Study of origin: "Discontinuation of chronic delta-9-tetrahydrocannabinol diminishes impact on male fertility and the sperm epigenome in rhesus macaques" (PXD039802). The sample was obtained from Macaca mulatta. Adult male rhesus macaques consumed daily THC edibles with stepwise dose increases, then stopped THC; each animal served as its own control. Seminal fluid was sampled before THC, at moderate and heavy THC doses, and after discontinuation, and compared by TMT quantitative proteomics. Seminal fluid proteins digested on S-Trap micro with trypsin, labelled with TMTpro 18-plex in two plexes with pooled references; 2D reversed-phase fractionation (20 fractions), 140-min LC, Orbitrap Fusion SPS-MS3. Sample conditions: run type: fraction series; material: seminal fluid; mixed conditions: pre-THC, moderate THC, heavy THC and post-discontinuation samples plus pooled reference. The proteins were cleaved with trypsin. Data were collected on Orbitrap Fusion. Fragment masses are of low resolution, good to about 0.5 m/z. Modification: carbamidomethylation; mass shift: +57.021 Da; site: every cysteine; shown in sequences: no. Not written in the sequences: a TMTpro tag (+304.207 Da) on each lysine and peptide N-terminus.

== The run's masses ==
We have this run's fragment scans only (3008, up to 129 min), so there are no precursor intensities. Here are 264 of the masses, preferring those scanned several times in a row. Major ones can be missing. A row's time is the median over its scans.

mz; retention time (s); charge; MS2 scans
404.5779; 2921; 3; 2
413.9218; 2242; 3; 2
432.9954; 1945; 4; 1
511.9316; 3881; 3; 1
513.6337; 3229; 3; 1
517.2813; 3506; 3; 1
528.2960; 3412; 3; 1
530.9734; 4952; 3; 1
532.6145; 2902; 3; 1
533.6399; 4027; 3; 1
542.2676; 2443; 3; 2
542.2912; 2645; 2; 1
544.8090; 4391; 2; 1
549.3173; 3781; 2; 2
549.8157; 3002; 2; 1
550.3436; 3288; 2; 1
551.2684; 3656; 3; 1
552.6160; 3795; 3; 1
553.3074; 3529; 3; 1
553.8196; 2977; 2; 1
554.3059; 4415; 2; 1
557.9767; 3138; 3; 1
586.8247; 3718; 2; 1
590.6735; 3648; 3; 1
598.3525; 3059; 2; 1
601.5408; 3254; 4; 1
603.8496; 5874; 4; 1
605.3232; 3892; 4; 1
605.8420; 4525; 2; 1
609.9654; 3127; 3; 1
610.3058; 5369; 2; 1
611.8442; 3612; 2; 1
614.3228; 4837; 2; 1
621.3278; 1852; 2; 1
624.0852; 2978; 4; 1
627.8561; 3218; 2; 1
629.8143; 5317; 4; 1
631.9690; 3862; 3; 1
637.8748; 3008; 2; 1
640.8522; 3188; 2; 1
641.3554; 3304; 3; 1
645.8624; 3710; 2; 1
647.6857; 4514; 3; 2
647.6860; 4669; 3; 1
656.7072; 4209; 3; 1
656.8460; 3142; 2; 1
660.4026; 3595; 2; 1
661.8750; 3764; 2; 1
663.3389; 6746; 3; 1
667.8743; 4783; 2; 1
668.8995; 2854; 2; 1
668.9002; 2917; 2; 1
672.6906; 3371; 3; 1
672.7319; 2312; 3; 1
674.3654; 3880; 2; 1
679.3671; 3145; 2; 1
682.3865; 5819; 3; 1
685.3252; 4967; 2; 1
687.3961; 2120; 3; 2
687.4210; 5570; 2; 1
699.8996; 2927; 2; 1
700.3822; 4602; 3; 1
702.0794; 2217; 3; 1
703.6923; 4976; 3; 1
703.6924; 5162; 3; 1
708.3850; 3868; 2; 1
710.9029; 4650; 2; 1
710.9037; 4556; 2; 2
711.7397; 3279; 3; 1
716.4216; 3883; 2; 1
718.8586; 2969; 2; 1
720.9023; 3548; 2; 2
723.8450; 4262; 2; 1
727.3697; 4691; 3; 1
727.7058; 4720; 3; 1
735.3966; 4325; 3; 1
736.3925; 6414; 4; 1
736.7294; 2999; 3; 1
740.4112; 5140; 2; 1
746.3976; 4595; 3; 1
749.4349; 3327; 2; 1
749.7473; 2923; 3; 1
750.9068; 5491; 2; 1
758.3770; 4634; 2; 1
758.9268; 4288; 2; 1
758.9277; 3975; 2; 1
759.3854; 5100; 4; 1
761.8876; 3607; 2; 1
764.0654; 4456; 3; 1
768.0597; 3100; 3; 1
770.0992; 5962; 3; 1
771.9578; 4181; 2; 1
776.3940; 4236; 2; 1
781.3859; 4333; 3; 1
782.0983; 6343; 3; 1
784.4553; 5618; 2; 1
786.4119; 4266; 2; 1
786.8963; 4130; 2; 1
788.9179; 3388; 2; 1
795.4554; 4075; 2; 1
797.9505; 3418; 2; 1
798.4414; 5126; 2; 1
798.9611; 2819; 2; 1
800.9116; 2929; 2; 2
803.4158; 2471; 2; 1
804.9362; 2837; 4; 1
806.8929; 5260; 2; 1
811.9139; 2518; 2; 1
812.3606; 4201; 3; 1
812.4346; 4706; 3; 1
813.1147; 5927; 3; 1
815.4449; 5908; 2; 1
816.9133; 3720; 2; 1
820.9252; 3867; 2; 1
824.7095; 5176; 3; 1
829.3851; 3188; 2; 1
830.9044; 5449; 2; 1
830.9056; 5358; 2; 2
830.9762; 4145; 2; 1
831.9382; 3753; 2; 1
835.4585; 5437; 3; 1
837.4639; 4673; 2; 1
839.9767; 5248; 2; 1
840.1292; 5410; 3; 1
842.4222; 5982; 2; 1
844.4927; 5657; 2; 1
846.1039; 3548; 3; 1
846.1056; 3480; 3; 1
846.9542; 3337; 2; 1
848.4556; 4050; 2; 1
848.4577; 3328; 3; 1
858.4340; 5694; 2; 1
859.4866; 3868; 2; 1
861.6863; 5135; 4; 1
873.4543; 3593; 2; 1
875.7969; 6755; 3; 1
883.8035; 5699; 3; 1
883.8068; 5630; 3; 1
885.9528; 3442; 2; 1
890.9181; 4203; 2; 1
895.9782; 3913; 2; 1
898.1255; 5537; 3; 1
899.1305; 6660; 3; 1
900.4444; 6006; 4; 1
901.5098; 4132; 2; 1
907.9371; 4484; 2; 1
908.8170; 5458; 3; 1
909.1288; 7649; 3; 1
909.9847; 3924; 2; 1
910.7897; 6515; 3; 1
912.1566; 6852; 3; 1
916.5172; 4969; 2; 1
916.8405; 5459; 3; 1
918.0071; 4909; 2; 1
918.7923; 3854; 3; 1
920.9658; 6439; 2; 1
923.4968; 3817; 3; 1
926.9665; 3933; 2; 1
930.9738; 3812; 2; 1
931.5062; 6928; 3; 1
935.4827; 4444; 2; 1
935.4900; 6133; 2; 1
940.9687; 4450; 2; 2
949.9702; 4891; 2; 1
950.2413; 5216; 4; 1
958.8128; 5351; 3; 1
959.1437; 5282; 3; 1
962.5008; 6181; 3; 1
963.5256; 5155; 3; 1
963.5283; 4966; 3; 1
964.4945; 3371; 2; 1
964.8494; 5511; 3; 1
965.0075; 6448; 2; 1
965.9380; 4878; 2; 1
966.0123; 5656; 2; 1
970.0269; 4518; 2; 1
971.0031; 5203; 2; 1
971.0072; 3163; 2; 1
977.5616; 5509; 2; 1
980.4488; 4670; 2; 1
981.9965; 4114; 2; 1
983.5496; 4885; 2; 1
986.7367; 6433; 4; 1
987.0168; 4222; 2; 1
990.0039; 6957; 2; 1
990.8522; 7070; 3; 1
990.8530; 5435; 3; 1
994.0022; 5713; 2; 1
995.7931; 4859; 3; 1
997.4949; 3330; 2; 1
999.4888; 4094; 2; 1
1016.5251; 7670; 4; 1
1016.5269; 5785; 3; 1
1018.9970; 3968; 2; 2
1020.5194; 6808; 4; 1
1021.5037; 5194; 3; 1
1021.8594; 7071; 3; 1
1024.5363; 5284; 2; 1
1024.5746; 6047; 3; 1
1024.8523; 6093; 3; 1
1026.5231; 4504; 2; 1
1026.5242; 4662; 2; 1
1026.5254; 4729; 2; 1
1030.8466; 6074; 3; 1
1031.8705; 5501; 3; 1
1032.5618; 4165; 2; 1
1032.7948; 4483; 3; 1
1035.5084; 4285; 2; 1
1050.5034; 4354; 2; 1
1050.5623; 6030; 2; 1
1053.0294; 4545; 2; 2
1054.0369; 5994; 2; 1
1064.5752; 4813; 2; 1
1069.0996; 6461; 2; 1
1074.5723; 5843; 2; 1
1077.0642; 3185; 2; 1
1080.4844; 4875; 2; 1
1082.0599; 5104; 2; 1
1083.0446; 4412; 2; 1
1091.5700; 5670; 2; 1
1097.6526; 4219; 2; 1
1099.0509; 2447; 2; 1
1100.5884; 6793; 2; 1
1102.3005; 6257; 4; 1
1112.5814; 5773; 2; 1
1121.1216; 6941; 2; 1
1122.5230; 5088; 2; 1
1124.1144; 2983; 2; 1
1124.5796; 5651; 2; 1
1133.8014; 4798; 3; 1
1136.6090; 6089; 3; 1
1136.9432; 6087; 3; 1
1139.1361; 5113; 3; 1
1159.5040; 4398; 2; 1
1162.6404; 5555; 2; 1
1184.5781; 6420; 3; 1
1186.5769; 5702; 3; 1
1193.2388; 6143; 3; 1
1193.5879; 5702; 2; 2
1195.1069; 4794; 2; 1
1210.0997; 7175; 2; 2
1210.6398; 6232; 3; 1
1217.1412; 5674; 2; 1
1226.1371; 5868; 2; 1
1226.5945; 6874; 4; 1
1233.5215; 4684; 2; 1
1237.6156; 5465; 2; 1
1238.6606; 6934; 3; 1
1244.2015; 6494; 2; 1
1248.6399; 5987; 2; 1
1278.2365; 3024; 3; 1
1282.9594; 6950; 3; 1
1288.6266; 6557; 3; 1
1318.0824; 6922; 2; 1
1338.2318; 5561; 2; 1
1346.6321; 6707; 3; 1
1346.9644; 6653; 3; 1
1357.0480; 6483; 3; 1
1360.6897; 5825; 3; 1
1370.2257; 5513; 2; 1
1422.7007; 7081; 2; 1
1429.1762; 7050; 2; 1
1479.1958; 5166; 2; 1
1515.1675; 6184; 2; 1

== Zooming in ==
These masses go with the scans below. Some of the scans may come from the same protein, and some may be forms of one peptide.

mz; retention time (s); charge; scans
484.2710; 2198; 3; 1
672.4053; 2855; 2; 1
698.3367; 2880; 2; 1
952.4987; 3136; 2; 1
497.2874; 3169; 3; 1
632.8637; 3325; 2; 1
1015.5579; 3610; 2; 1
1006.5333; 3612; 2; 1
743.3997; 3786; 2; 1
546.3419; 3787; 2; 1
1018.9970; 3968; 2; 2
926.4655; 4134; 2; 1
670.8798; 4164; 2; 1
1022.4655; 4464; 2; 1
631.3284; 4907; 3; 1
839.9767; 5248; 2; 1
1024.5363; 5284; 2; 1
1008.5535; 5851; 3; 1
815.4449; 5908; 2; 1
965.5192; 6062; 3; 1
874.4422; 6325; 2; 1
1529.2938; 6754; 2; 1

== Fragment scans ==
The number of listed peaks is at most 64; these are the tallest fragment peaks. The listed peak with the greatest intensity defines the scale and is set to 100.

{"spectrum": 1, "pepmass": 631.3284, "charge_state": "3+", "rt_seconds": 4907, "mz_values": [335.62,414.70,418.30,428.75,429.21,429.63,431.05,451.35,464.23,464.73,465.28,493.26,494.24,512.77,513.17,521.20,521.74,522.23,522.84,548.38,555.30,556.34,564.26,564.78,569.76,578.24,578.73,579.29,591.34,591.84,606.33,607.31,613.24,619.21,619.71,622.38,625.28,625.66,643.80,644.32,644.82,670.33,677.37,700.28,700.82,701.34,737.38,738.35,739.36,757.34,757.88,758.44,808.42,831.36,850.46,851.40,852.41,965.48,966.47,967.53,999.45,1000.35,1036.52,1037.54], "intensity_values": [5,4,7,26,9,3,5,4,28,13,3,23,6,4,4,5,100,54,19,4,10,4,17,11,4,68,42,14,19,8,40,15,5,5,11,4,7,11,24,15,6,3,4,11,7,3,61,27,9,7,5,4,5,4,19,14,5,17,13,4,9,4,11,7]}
Annotated peaks: y4 = 493.26, y5 +I = 606.33, y6 +M = 737.38, y7 +I = 850.46, y8 +D = 965.48, y9 +A = 1036.52, b1 +I = 418.30, b2 +H = 555.30, b3 +D = 670.33, b5^2 +GE = 428.75, b6^2 +A = 464.23, b7^2 +D = 521.74, b8^2 +I = 578.24, b9^2 +M = 643.80, b10^2 +I = 700.28, b11^2 +N = 757.34, parent-H2O^3 = 625.66, y4 isotope = 494.24, b2 isotope = 556.34, y5 isotope = 607.31, y6 isotope = 738.35, y8 isotope = 966.47, y9 isotope = 1037.54
Putative peptide: IHDGEADIMINFGR
Reliability: 99%
From: 72 kDa type IV collagenase (MMP2, H9Z1R6)

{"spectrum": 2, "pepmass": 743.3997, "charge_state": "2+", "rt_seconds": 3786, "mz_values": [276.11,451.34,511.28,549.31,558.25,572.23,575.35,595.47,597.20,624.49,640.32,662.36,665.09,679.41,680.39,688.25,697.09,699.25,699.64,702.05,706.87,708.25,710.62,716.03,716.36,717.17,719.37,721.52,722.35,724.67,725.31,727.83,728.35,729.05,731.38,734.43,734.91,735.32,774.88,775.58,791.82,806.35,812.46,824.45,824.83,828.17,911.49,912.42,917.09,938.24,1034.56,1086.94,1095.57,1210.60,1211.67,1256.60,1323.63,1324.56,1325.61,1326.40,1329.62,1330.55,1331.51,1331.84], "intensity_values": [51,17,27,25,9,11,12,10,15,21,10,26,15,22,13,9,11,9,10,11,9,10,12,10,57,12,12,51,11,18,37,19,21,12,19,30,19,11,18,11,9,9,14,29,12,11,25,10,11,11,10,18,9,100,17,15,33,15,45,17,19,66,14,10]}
Annotated peaks: y2 +TR = 276.11, y5 +PSD = 575.35, y6 +S = 662.36, b3 +SFT = 640.32, b5 +LA = 824.45, b6 +S = 911.49, b8 +PS = 1095.57, b9 +D = 1210.60, y5-NH3 = 558.25, b5-H2O = 806.35, a2 = 511.28, parent-H2O^2 = 734.43, b6 isotope = 912.42, b9 isotope = 1211.67
Putative peptide: SFTLASPSDTR
Reliability: 98%
From: Chitotriosidase-1 (CHIT1, F7E1Y2)

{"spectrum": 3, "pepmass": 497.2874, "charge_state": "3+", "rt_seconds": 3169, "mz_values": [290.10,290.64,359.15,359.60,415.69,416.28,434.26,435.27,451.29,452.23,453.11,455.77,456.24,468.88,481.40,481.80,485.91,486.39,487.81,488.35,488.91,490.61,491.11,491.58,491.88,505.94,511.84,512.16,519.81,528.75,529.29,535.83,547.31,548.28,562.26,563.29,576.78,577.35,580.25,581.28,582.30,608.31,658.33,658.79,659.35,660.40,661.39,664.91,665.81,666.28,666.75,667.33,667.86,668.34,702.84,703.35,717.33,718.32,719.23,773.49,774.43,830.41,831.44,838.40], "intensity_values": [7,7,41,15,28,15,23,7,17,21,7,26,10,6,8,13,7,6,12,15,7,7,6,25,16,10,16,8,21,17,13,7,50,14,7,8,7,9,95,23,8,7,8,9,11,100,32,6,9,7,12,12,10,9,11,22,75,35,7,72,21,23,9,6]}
Annotated peaks: y3 +NYR = 452.23, y4 +Q = 580.25, y4^2 = 290.64, y5 +H = 717.33, y5^2 = 359.15, y6 +I = 830.41, y6^2 = 415.69, y8^2 +II = 528.75, b1 +E = 434.26, b2 +I = 547.31, b3 +I = 660.40, b4 +I = 773.49, b5^2 +H = 455.77, b6^2 +Q = 519.81, b7^2 +N = 576.78, b8^2 +Y = 658.33, y4-NH3 = 563.29, parent-H2O^3 = 491.58, y3 isotope = 453.11, b2 isotope = 548.28, y4 isotope = 581.28, b3 isotope = 661.39, y5 isotope = 718.32, b4 isotope = 774.43, y6 isotope = 831.44
Putative peptide: EIIIHQNYR
Reliability: 99%
From: Plasma kallikrein (KLKB1, A0A1D5Q7U7)

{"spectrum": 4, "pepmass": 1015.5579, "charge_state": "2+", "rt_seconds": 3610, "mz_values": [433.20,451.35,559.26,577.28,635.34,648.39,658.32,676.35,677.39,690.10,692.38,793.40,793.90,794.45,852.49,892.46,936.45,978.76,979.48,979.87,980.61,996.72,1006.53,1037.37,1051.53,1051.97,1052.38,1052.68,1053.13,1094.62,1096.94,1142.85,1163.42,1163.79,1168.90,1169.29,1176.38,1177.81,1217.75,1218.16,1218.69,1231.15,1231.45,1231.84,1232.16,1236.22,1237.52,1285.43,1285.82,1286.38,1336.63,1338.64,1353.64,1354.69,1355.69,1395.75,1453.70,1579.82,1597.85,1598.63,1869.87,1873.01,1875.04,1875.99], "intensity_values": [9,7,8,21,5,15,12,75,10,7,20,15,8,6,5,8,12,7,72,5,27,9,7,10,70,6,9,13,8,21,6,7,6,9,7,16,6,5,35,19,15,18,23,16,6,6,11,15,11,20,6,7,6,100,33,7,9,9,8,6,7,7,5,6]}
Annotated peaks: none
Putative peptide: not identified

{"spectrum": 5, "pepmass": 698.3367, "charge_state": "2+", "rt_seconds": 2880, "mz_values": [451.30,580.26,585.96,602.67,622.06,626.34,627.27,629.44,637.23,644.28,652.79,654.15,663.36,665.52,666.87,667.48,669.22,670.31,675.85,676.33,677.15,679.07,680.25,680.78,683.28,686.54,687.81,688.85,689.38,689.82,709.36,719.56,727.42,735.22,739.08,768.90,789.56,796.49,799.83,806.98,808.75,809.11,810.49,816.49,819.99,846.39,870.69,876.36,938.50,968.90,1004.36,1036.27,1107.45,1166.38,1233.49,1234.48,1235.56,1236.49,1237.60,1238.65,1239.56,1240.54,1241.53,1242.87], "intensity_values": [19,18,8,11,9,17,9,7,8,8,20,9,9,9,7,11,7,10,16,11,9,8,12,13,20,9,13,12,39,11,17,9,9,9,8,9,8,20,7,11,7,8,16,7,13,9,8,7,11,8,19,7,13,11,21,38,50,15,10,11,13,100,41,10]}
Annotated peaks: y9 = 1004.36, b3 +SSF = 626.34, b4 +Y = 789.56, b5 +S = 876.36, b6 +C = 1036.27, b7 +A = 1107.45, a2 = 451.30, parent-H2O^2 = 689.38, b3 isotope = 627.27
Putative peptide: SSFYSCAGGR
Reliability: 90%
From: Chitotriosidase-1 (CHIT1, F7E1Y2)

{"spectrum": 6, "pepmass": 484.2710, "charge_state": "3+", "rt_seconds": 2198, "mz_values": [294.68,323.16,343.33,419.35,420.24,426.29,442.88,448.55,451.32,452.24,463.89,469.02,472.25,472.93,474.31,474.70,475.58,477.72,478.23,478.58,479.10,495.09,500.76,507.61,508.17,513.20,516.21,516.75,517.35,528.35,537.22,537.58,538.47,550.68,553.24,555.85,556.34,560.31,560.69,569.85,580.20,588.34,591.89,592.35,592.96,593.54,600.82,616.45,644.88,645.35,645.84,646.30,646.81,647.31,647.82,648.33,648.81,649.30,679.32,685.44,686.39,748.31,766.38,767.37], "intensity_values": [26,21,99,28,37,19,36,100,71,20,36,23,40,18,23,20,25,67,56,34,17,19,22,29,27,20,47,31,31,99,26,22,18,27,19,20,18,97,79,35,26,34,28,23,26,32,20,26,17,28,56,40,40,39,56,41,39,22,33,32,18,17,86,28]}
Annotated peaks: y1 +K = 451.32, y2 +H = 588.34, y3 +P = 685.44, y6^2 +CVS = 516.21, b1 +D = 420.24, b2 +C = 580.20, b3 +V = 679.32, b4 +S = 766.38, b6^2 +PH = 500.76, parent-H2O^3 = 478.23, y1 isotope = 452.24, y3 isotope = 686.39, b4 isotope = 767.37
Putative peptide: DCVSPHK
Reliability: 98%
From: Beta-1,4-galactosyltransferase (B4GALT1, F6WPI5)

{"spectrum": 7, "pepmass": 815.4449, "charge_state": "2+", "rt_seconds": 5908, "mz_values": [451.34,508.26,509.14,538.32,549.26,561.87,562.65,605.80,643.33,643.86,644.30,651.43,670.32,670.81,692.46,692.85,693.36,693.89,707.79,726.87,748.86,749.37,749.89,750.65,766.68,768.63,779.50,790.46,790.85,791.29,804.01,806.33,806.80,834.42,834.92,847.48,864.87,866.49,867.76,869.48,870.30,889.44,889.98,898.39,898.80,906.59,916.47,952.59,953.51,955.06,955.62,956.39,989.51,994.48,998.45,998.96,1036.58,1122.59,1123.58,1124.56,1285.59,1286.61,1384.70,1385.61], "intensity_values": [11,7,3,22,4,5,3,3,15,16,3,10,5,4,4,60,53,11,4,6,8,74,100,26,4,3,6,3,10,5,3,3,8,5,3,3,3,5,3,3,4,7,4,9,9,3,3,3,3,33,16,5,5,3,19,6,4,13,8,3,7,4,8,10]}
Annotated peaks: y4 = 508.26, b5 = 952.59, b7 +GI = 1122.59, b8 +Y = 1285.59, b9 +V = 1384.70, y4 isotope = 509.14, b7 isotope = 1123.58, b8 isotope = 1286.61
Putative peptide: QQLDYGIYVIN
Reliability: 85%
From: Beta-1,4-galactosyltransferase (B4GALT1, F6WPI5)

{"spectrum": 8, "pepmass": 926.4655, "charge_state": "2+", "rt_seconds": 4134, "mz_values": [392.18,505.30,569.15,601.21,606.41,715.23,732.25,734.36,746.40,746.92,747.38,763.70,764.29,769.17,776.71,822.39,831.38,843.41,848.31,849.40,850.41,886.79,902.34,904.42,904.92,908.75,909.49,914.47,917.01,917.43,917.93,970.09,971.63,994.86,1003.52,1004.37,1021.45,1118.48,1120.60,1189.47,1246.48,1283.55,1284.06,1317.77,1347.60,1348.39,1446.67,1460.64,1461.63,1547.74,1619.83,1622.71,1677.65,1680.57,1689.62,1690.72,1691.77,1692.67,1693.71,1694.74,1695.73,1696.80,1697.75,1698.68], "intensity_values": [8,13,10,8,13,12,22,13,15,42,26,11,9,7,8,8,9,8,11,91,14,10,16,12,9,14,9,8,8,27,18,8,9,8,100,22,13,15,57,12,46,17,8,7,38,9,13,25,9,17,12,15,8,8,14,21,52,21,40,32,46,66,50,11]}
Annotated peaks: y4 = 569.15, y5 +Y = 732.25, y7 +AV = 902.34, y8 +T = 1003.52, y9 +D = 1118.48, y10 +A = 1189.47, y13 +VTA = 1460.64, b1 +S = 392.18, b5 = 734.36, b6 +D = 849.40, b8 +TA = 1021.45, b9 +V = 1120.60, b10 +Y = 1283.55, b11 +Y = 1446.67, b13 +CA = 1677.65, y5-NH3 = 715.23, y6 or b6-H2O = 831.38, parent-H2O^2 = 917.43, b6 isotope = 850.41, y8 isotope = 1004.37, y13 isotope = 1461.63
Putative peptide: SVTAADTAVYYCAR
Reliability: 99%
From: Ig-like domain-containing protein (LOC106999628, A0A5F7ZS87)

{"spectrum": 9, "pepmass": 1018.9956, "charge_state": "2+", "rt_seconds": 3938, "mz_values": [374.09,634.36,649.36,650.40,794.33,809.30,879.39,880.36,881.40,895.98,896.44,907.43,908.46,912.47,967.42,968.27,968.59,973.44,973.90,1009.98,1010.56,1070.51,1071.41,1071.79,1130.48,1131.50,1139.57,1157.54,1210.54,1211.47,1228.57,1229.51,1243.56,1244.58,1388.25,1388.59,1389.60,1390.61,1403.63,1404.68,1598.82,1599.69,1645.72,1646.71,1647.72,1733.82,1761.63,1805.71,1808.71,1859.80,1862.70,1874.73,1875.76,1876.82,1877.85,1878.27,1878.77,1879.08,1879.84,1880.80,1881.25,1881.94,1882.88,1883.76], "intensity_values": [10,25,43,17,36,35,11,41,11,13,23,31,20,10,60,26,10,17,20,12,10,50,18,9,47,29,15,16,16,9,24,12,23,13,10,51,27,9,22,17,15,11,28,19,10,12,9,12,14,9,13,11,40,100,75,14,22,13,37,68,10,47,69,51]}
Annotated peaks: y5 = 649.36, y6 +C = 809.30, y7 +A = 880.36, y8 +S = 967.42, y9 +Y = 1130.48, y10 +L = 1243.56, y11 +C = 1403.63, y14 +GGQ = 1645.72, b4 = 634.36, b5 +C = 794.33, b6 +L = 907.43, b7 +Y = 1070.51, b8 +S = 1157.54, b9 +A = 1228.57, b10 +C = 1388.59, b12 +PI = 1598.82, b14 +YT = 1862.70, b8-H2O = 1139.57, b9-H2O = 1210.54, a6 = 879.39, a13 = 1733.82, parent-H2O^2 = 1009.98, y5 isotope = 650.40, y7 isotope = 881.40, b6 isotope = 908.46, y8 isotope = 968.27, b7 isotope = 1071.41, y9 isotope = 1131.50, b9-H2O isotope = 1211.47, b9 isotope = 1229.51, y10 isotope = 1244.58, b10 isotope = 1389.60, y11 isotope = 1404.68, b12 isotope = 1599.69, y14 isotope = 1646.71
Putative peptide: SGGQCLYSACPIYTR
Reliability: 99%
From: Beta-defensin 1 (DEFB1, O18794)

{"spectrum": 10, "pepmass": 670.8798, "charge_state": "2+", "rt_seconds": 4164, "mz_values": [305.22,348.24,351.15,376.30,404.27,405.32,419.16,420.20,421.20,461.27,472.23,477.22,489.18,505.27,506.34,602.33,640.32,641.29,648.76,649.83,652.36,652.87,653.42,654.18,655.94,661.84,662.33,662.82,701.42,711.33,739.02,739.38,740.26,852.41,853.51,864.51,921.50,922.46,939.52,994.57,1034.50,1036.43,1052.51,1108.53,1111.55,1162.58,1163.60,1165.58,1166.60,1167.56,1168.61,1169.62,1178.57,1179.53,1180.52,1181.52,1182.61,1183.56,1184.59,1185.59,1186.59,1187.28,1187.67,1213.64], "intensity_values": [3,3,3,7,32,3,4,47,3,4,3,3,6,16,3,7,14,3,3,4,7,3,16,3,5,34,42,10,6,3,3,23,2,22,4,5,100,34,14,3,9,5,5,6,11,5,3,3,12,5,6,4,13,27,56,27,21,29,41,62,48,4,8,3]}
Annotated peaks: y4 = 489.18, y5 +L = 602.33, y6 +V = 701.42, y6^2 = 351.15, y7 +Y = 864.51, y8 +G = 921.50, y8^2 = 461.27, b1 +D = 420.20, b2 +G = 477.22, b3 +Y = 640.32, b4 +V = 739.38, b5 +L = 852.41, b6 +S = 939.52, b7 +L = 1052.51, b8 +N = 1166.60, y4-NH3 = 472.23, b7-H2O = 1034.50, parent-H2O^2 = 662.33, b1 isotope = 421.20, b3 isotope = 641.29, b4 isotope = 740.26, b5 isotope = 853.51, y8 isotope = 922.46, b8 isotope = 1167.56
Putative peptide: DGYVLSLNR
Reliability: 99%
From: Fetuin B (FETUB, F6ZZW1)

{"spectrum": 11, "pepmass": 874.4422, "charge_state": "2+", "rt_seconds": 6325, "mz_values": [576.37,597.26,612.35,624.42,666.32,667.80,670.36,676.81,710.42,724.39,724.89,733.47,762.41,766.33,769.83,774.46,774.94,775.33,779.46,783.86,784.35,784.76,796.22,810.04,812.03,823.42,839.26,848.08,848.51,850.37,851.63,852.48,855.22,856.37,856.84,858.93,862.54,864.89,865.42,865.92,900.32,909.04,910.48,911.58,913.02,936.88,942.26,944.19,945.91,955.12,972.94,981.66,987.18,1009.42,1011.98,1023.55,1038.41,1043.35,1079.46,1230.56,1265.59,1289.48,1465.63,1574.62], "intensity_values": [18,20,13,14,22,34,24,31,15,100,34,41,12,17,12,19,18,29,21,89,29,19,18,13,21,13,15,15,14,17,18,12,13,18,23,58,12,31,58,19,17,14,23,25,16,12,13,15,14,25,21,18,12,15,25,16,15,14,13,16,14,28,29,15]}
Annotated peaks: y5 = 597.26, y6 +L = 710.42, b3 +ETM = 666.32, b4 +L = 779.46, b6 +SD = 981.66, b7 +G = 1038.41, b9 +LN = 1265.59, b11 +SL = 1465.63, b5-H2O = 848.51, parent-H2O^2 = 865.42
Putative peptide: ETMLSDGLNSLTY
Reliability: 90%
From: Beta-1,4-galactosyltransferase (B4GALT1, F6WPI5)

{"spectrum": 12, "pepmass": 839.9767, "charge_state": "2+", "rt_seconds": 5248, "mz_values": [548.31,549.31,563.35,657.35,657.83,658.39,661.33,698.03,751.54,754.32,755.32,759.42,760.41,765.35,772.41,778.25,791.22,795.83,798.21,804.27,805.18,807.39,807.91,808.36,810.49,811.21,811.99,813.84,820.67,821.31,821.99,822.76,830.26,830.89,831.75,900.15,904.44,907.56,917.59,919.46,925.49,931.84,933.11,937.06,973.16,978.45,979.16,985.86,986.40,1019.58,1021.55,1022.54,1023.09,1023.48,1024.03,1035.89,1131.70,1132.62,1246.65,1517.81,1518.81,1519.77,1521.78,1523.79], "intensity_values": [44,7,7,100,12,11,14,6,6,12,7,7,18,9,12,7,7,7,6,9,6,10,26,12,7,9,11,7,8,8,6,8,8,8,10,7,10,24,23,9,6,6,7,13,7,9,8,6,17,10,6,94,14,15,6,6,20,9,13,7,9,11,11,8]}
Annotated peaks: y6 = 657.35, y7 +D = 772.41, y8 +F = 919.46, y10 +IV = 1131.70, y11 +D = 1246.65, b2 +QD = 548.31, b3 +I = 661.33, b4 +V = 760.41, b5 +F = 907.56, b6 +D = 1022.54, parent-H2O^2 = 830.89, b2 isotope = 549.31, y10 isotope = 1132.62
Putative peptide: QDIVFDGIAQIR
Reliability: 99%
From: 72 kDa type IV collagenase (MMP2, H9Z1R6)

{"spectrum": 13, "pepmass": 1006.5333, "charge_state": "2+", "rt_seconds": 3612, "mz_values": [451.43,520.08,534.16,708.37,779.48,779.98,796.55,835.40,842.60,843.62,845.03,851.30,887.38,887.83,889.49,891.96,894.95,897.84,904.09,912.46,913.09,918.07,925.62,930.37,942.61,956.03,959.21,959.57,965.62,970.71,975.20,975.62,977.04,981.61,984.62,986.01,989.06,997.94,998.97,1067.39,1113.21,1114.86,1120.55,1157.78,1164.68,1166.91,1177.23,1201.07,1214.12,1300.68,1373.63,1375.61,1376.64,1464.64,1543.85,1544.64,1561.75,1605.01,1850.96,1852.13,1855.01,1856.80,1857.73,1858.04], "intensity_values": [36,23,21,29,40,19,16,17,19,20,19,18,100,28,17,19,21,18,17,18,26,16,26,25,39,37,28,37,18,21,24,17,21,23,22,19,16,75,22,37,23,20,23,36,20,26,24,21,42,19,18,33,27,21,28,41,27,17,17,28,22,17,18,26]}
Annotated peaks: y1 +K = 451.43, y4 +ASV = 708.37, y5 +A = 779.48, y6 +Y = 942.61, b5 = 912.46, b10 = 1375.61, b12 +SV = 1561.75, y7-H2O = 981.61, parent-H2O^2 = 997.94, b10 isotope = 1376.64
Putative peptide: SNNYETGYAASVK
Reliability: 99%
From: Immunoglobulin V-set domain-containing protein (EGK_21454, G8F173)

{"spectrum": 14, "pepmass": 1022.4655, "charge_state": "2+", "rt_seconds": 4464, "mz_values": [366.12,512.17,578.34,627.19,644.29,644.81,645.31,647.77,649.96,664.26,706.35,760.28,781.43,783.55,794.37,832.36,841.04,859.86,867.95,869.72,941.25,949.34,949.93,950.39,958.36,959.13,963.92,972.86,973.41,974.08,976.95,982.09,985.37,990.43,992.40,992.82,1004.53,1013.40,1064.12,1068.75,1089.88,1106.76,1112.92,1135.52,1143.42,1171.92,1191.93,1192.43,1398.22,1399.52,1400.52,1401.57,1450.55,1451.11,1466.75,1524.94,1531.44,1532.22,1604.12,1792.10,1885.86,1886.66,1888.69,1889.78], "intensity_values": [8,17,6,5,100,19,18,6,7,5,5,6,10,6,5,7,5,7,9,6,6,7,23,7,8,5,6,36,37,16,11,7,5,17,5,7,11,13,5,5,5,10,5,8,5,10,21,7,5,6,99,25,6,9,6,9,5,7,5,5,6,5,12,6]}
Annotated peaks: y6 = 644.29, y12 = 1466.75, b2 +CL = 578.34, b3 +Q = 706.35, b8 = 1400.52, y6-NH3 = 627.19, y13-H2O^2 = 781.43, parent-H2O^2 = 1013.40, b8 isotope = 1401.57
Putative peptide: CLQCQMCDPAMGLR
Reliability: 60%
From: TNF receptor superfamily member 14 (TNFRSF14, F7G9S8), if the peptide is right

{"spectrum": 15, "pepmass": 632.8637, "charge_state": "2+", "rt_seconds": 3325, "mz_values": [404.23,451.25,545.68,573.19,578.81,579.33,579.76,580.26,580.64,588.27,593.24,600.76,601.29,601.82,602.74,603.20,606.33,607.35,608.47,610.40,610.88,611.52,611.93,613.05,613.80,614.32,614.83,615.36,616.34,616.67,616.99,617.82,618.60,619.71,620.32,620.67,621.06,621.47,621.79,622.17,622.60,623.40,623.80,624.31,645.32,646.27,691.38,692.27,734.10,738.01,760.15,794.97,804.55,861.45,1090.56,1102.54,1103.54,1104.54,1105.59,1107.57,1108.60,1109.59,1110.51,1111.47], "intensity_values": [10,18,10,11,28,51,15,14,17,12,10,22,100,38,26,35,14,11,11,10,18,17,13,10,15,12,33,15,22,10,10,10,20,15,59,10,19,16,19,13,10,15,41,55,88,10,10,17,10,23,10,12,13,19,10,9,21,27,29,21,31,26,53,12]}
Annotated peaks: y6 = 645.32, y8 +TD = 861.45, b1 +V = 404.23, b3 +TD = 620.32, b4 +A = 691.38, b5 +L = 804.55, b8 +NAT = 1090.56, parent-H2O^2 = 624.31, y6 isotope = 646.27
Putative peptide: VTDALNATR
Reliability: 80%
From: 60 kDa heat shock protein, mitochondrial (LOC693438, F7EKM6), if the peptide is right

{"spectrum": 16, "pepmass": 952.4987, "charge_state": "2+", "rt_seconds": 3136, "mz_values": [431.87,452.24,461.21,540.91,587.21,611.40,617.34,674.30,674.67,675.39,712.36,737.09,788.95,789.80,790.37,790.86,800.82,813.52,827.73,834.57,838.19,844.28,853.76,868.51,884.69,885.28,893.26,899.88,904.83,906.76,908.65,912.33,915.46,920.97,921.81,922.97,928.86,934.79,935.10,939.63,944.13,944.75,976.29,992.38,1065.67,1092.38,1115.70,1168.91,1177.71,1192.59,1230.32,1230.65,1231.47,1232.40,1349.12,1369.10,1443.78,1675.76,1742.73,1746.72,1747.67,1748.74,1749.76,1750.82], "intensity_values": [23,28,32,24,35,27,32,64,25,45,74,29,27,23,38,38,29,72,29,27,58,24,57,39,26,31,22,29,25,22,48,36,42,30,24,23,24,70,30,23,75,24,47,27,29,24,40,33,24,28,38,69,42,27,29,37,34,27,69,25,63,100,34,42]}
Annotated peaks: y3 +CTK = 712.36, y4 +T = 813.52, y7 +CQE = 1230.65, y9 +NV = 1443.78, b2 +GV = 461.21, b4 +NV = 674.30, b5 +C = 834.57, b8 +QET = 1192.59, y7 isotope = 1231.47
Putative peptide: GVNVCQETCTK
Reliability: 98%
From: Plasma kallikrein (KLKB1, A0A1D5Q7U7)

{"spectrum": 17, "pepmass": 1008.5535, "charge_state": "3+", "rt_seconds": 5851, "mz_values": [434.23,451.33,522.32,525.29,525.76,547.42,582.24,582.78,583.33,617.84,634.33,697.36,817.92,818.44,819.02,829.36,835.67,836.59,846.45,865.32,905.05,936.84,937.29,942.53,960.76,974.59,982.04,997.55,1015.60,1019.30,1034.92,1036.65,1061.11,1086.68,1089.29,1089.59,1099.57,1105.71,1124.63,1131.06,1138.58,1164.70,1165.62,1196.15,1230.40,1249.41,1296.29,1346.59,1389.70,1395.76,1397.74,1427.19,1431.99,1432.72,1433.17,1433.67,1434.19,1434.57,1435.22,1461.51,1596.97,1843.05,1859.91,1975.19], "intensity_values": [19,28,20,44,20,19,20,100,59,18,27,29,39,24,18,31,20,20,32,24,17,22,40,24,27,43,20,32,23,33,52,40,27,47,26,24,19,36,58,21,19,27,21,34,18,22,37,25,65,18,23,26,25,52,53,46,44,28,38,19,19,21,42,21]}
Annotated peaks: y1 +K = 451.33, y7 = 1164.70, y7^2 = 582.78, y9^2 +NN[Deamidated] = 697.36, y11^2 +LQ = 817.92, y16^2 = 1089.59, b1 +E = 434.23, b2 +I = 547.42, b3 +S = 634.33, b5 +PD = 846.45, b10 = 1389.70, b14 = 1859.91, b15 +D = 1975.19, y17-NH3^2 or y17-H2O^2 = 1138.58, y7 isotope = 1165.62
Putative peptide: EISPDTTLLDLQNN[Deamidated]DISELRK
Reliability: 90%
From: Biglycan (BGN, F7ESZ3)

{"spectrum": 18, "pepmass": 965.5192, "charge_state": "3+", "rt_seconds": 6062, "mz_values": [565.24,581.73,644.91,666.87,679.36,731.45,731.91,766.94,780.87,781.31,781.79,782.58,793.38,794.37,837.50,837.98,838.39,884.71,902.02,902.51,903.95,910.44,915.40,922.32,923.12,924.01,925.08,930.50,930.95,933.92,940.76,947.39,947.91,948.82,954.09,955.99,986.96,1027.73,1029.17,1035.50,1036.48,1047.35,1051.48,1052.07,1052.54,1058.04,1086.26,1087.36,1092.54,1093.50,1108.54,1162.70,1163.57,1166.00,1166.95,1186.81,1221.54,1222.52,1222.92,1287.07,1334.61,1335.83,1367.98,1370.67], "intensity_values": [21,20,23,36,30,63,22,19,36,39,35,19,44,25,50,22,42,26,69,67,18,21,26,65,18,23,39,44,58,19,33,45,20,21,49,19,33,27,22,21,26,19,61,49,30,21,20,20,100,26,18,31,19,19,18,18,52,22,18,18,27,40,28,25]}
Annotated peaks: y2 +NK = 565.24, y3 +N = 679.36, y4 +N = 793.38, y5 +E = 922.32, y6 +L = 1035.50, y7 +G = 1092.54, y8 +E = 1221.54, y9 +I = 1334.61, y16^2 = 1036.48, b5 = 910.44, b7^2 +HN[Deamidated] = 581.73, b9^2 +GI = 666.87, b10^2 +E = 731.45, b11^2 +V = 781.31, b12^2 +I = 837.50, b13^2 +E = 902.02, b14^2 +G = 930.95, b15^2 +L = 986.96, b16^2 +E = 1051.48, b17^2 +N = 1108.54, y4 isotope = 794.37, y5 isotope = 923.12, y7 isotope = 1093.50
Putative peptide: ELYLSHN[Deamidated]GIEVIEGLENNNK
Reliability: 95%
From: Protein phosphatase 1 regulatory subunit 7 (PPP1R7, A0A1D5RB27)

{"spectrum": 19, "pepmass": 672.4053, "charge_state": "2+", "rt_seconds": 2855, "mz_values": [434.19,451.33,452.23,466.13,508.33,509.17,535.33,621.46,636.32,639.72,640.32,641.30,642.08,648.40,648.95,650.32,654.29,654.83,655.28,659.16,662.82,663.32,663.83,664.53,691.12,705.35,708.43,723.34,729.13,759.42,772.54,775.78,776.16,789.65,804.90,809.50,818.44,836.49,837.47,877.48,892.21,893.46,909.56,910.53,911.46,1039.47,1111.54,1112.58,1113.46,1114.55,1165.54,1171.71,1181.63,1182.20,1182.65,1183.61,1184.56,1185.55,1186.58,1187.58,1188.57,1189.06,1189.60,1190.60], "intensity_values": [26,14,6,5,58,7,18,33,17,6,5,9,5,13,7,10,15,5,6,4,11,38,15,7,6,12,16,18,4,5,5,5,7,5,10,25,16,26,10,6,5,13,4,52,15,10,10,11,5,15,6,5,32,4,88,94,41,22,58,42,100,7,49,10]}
Annotated peaks: y1 +K = 451.33, y2 +G = 508.33, y5 +VTT = 809.50, y6 +T = 910.53, b1 +E = 434.19, b2 +T = 535.33, b5 +VTT = 836.49, b6 +G = 893.46, b5-H2O = 818.44, parent-H2O^2 = 663.32, y2 isotope = 509.17, b5 isotope = 837.47, y6 isotope = 911.46
Putative peptide: ETVTTGK
Reliability: 85%
From: Adenosine deaminase domain-containing protein 1 (EGK_16066, G7MRX3)

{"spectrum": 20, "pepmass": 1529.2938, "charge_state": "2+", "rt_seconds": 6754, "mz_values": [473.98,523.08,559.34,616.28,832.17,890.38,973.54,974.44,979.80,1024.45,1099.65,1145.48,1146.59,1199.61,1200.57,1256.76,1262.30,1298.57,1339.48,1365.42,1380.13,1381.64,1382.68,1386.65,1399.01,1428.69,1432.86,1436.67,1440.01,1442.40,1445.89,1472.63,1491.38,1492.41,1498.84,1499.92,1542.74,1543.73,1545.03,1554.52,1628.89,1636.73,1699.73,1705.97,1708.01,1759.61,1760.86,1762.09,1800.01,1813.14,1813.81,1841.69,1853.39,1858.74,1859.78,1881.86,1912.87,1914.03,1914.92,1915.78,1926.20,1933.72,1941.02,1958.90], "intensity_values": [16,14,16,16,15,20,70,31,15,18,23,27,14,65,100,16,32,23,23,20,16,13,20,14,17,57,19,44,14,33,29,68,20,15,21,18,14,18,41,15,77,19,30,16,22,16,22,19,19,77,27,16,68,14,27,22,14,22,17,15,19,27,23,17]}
Annotated peaks: y10 = 890.38, y13 +PIV = 1199.61, y14 +V = 1298.57, y16 +DE = 1542.74, y18 +QE = 1800.01, y19 +L = 1912.87, b6 = 973.54, b8 +GD = 1145.48, b10 +LQ = 1386.65, b13 +EDE = 1759.61, b14 +V = 1858.74, b11-NH3 = 1498.84, b14-NH3 = 1841.69, b6 isotope = 974.44, b8 isotope = 1146.59, b11-NH3 isotope = 1499.92
Putative peptide: QALQLDGDLQEDEVPIVGIMATGGGAR
Reliability: 90%
From: Phospholipase A2 (PLA2G4D, A0A1D5R1B7)

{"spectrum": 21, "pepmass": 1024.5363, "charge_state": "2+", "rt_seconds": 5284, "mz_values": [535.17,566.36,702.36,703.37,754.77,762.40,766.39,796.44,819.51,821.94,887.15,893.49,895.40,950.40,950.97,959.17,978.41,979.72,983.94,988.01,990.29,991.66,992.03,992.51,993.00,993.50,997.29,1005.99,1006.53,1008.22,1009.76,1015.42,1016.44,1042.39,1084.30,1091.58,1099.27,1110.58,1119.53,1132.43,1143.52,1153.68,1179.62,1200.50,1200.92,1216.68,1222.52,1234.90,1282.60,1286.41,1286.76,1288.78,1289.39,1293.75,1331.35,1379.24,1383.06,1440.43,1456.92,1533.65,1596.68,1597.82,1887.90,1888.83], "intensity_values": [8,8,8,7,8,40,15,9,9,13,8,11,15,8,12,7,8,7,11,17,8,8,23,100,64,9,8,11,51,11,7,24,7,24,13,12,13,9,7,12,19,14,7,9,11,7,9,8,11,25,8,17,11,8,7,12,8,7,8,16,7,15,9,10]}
Annotated peaks: y2 +DK = 566.36, y4 +PV = 762.40, y6 +PF = 1006.53, y7 +F = 1153.68, y8 +E = 1282.60, b4 = 766.39, b5 +E = 895.40, b6 +F = 1042.39, b8 +PF = 1286.41, b11 or y11-H2O = 1597.82, parent-H2O^2 = 1015.42
Putative peptide: QM[Oxidation]ADEFPFPVDK
Reliability: 99%
From: N-fatty-acyl-amino acid synthase/hydrolase PM20D1 (EGK_01735, G7MES3)

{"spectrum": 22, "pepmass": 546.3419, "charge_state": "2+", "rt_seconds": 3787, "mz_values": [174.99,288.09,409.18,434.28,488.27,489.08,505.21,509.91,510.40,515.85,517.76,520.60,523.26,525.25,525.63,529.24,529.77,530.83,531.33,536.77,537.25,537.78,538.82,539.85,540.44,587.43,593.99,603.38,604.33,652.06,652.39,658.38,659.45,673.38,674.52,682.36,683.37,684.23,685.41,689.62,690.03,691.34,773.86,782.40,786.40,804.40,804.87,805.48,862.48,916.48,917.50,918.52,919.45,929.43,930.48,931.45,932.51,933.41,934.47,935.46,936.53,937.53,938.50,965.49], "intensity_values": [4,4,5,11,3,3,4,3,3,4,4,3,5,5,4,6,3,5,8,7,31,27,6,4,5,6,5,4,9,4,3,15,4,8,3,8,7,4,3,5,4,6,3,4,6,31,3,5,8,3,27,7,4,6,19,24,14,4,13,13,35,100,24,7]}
Annotated peaks: y1 +R = 174.99, y2 +I = 288.09, y4 +SL = 488.27, y6 +LG = 658.38, b1 +E = 434.28, b3 +LG = 604.33, b4 +S = 691.34, b5 +L = 804.40, b6 +I = 917.50, b2-H2O = 529.24, b4-H2O = 673.38, b5-H2O = 786.40, parent-H2O^2 = 537.25, y6 isotope = 659.45, b4-H2O isotope = 674.52, b6 isotope = 918.52
Putative peptide: ELGSLIR
Reliability: 55%

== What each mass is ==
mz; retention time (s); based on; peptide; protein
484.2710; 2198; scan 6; DCVSPHK; B4GALT1
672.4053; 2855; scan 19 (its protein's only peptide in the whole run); ETVTTGK; Adenosine deaminase domain-containing protein 1 (G7MRX3) (rests on one peptide)
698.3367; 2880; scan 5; SSFYSCAGGR; CHIT1
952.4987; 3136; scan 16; GVNVCQETCTK; KLKB1
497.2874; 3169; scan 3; EIIIHQNYR; KLKB1
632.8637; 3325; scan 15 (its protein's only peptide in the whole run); VTDALNATR (uncertain); 60 kDa heat shock protein, mitochondrial (F7EKM6), if the peptide is right (rests on one peptide)
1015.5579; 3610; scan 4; unassigned; -
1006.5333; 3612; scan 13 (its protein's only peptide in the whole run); SNNYETGYAASVK; Immunoglobulin V-set domain-containing protein (G8F173) (rests on one peptide)
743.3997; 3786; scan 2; SFTLASPSDTR; CHIT1
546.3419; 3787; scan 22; ELGSLIR (uncertain); -
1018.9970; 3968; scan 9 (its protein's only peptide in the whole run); SGGQCLYSACPIYTR; DEFB1 (rests on one peptide)
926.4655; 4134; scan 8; SVTAADTAVYYCAR; Ig-like domain-containing protein (A0A5F7ZS87)
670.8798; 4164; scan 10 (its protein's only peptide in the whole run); DGYVLSLNR; FETUB (rests on one peptide)
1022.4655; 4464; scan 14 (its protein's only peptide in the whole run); CLQCQMCDPAMGLR (uncertain); TNFRSF14, if the peptide is right (rests on one peptide)
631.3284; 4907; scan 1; IHDGEADIMINFGR; MMP2
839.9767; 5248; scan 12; QDIVFDGIAQIR; MMP2
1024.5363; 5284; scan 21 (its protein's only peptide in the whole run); QM[Oxidation]ADEFPFPVDK; N-fatty-acyl-amino acid synthase/hydrolase PM20D1 (G7MES3) (rests on one peptide)
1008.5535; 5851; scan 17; EISPDTTLLDLQNN[Deamidated]DISELRK; BGN
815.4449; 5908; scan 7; QQLDYGIYVIN; B4GALT1
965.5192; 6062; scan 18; ELYLSHN[Deamidated]GIEVIEGLENNNK; PPP1R7
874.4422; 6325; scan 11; ETMLSDGLNSLTY; B4GALT1
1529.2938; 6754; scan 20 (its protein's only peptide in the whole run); QALQLDGDLQEDEVPIVGIMATGGGAR; PLA2G4D (rests on one peptide)

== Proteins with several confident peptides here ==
- Scans 1 and 12: 2 peptides of 72 kDa type IV collagenase (MMP2, H9Z1R6). These scans cover residues 162-175 and 471-482 of its 660 residues.
- Scans 2 and 5: 2 peptides of Chitotriosidase-1 (CHIT1, F7E1Y2). These scans cover residues 285-295 and 450-459 of its 481 residues.
- Scans 3 and 16: 2 peptides of Plasma kallikrein (KLKB1, A0A1D5Q7U7). These scans cover residues 314-324 and 468-476 of its 638 residues.
- Scans 6, 7 and 11: 3 peptides of Beta-1,4-galactosyltransferase (B4GALT1, F6WPI5). These scans cover residues 171-177, 205-215 and 364-376 of its 398 residues.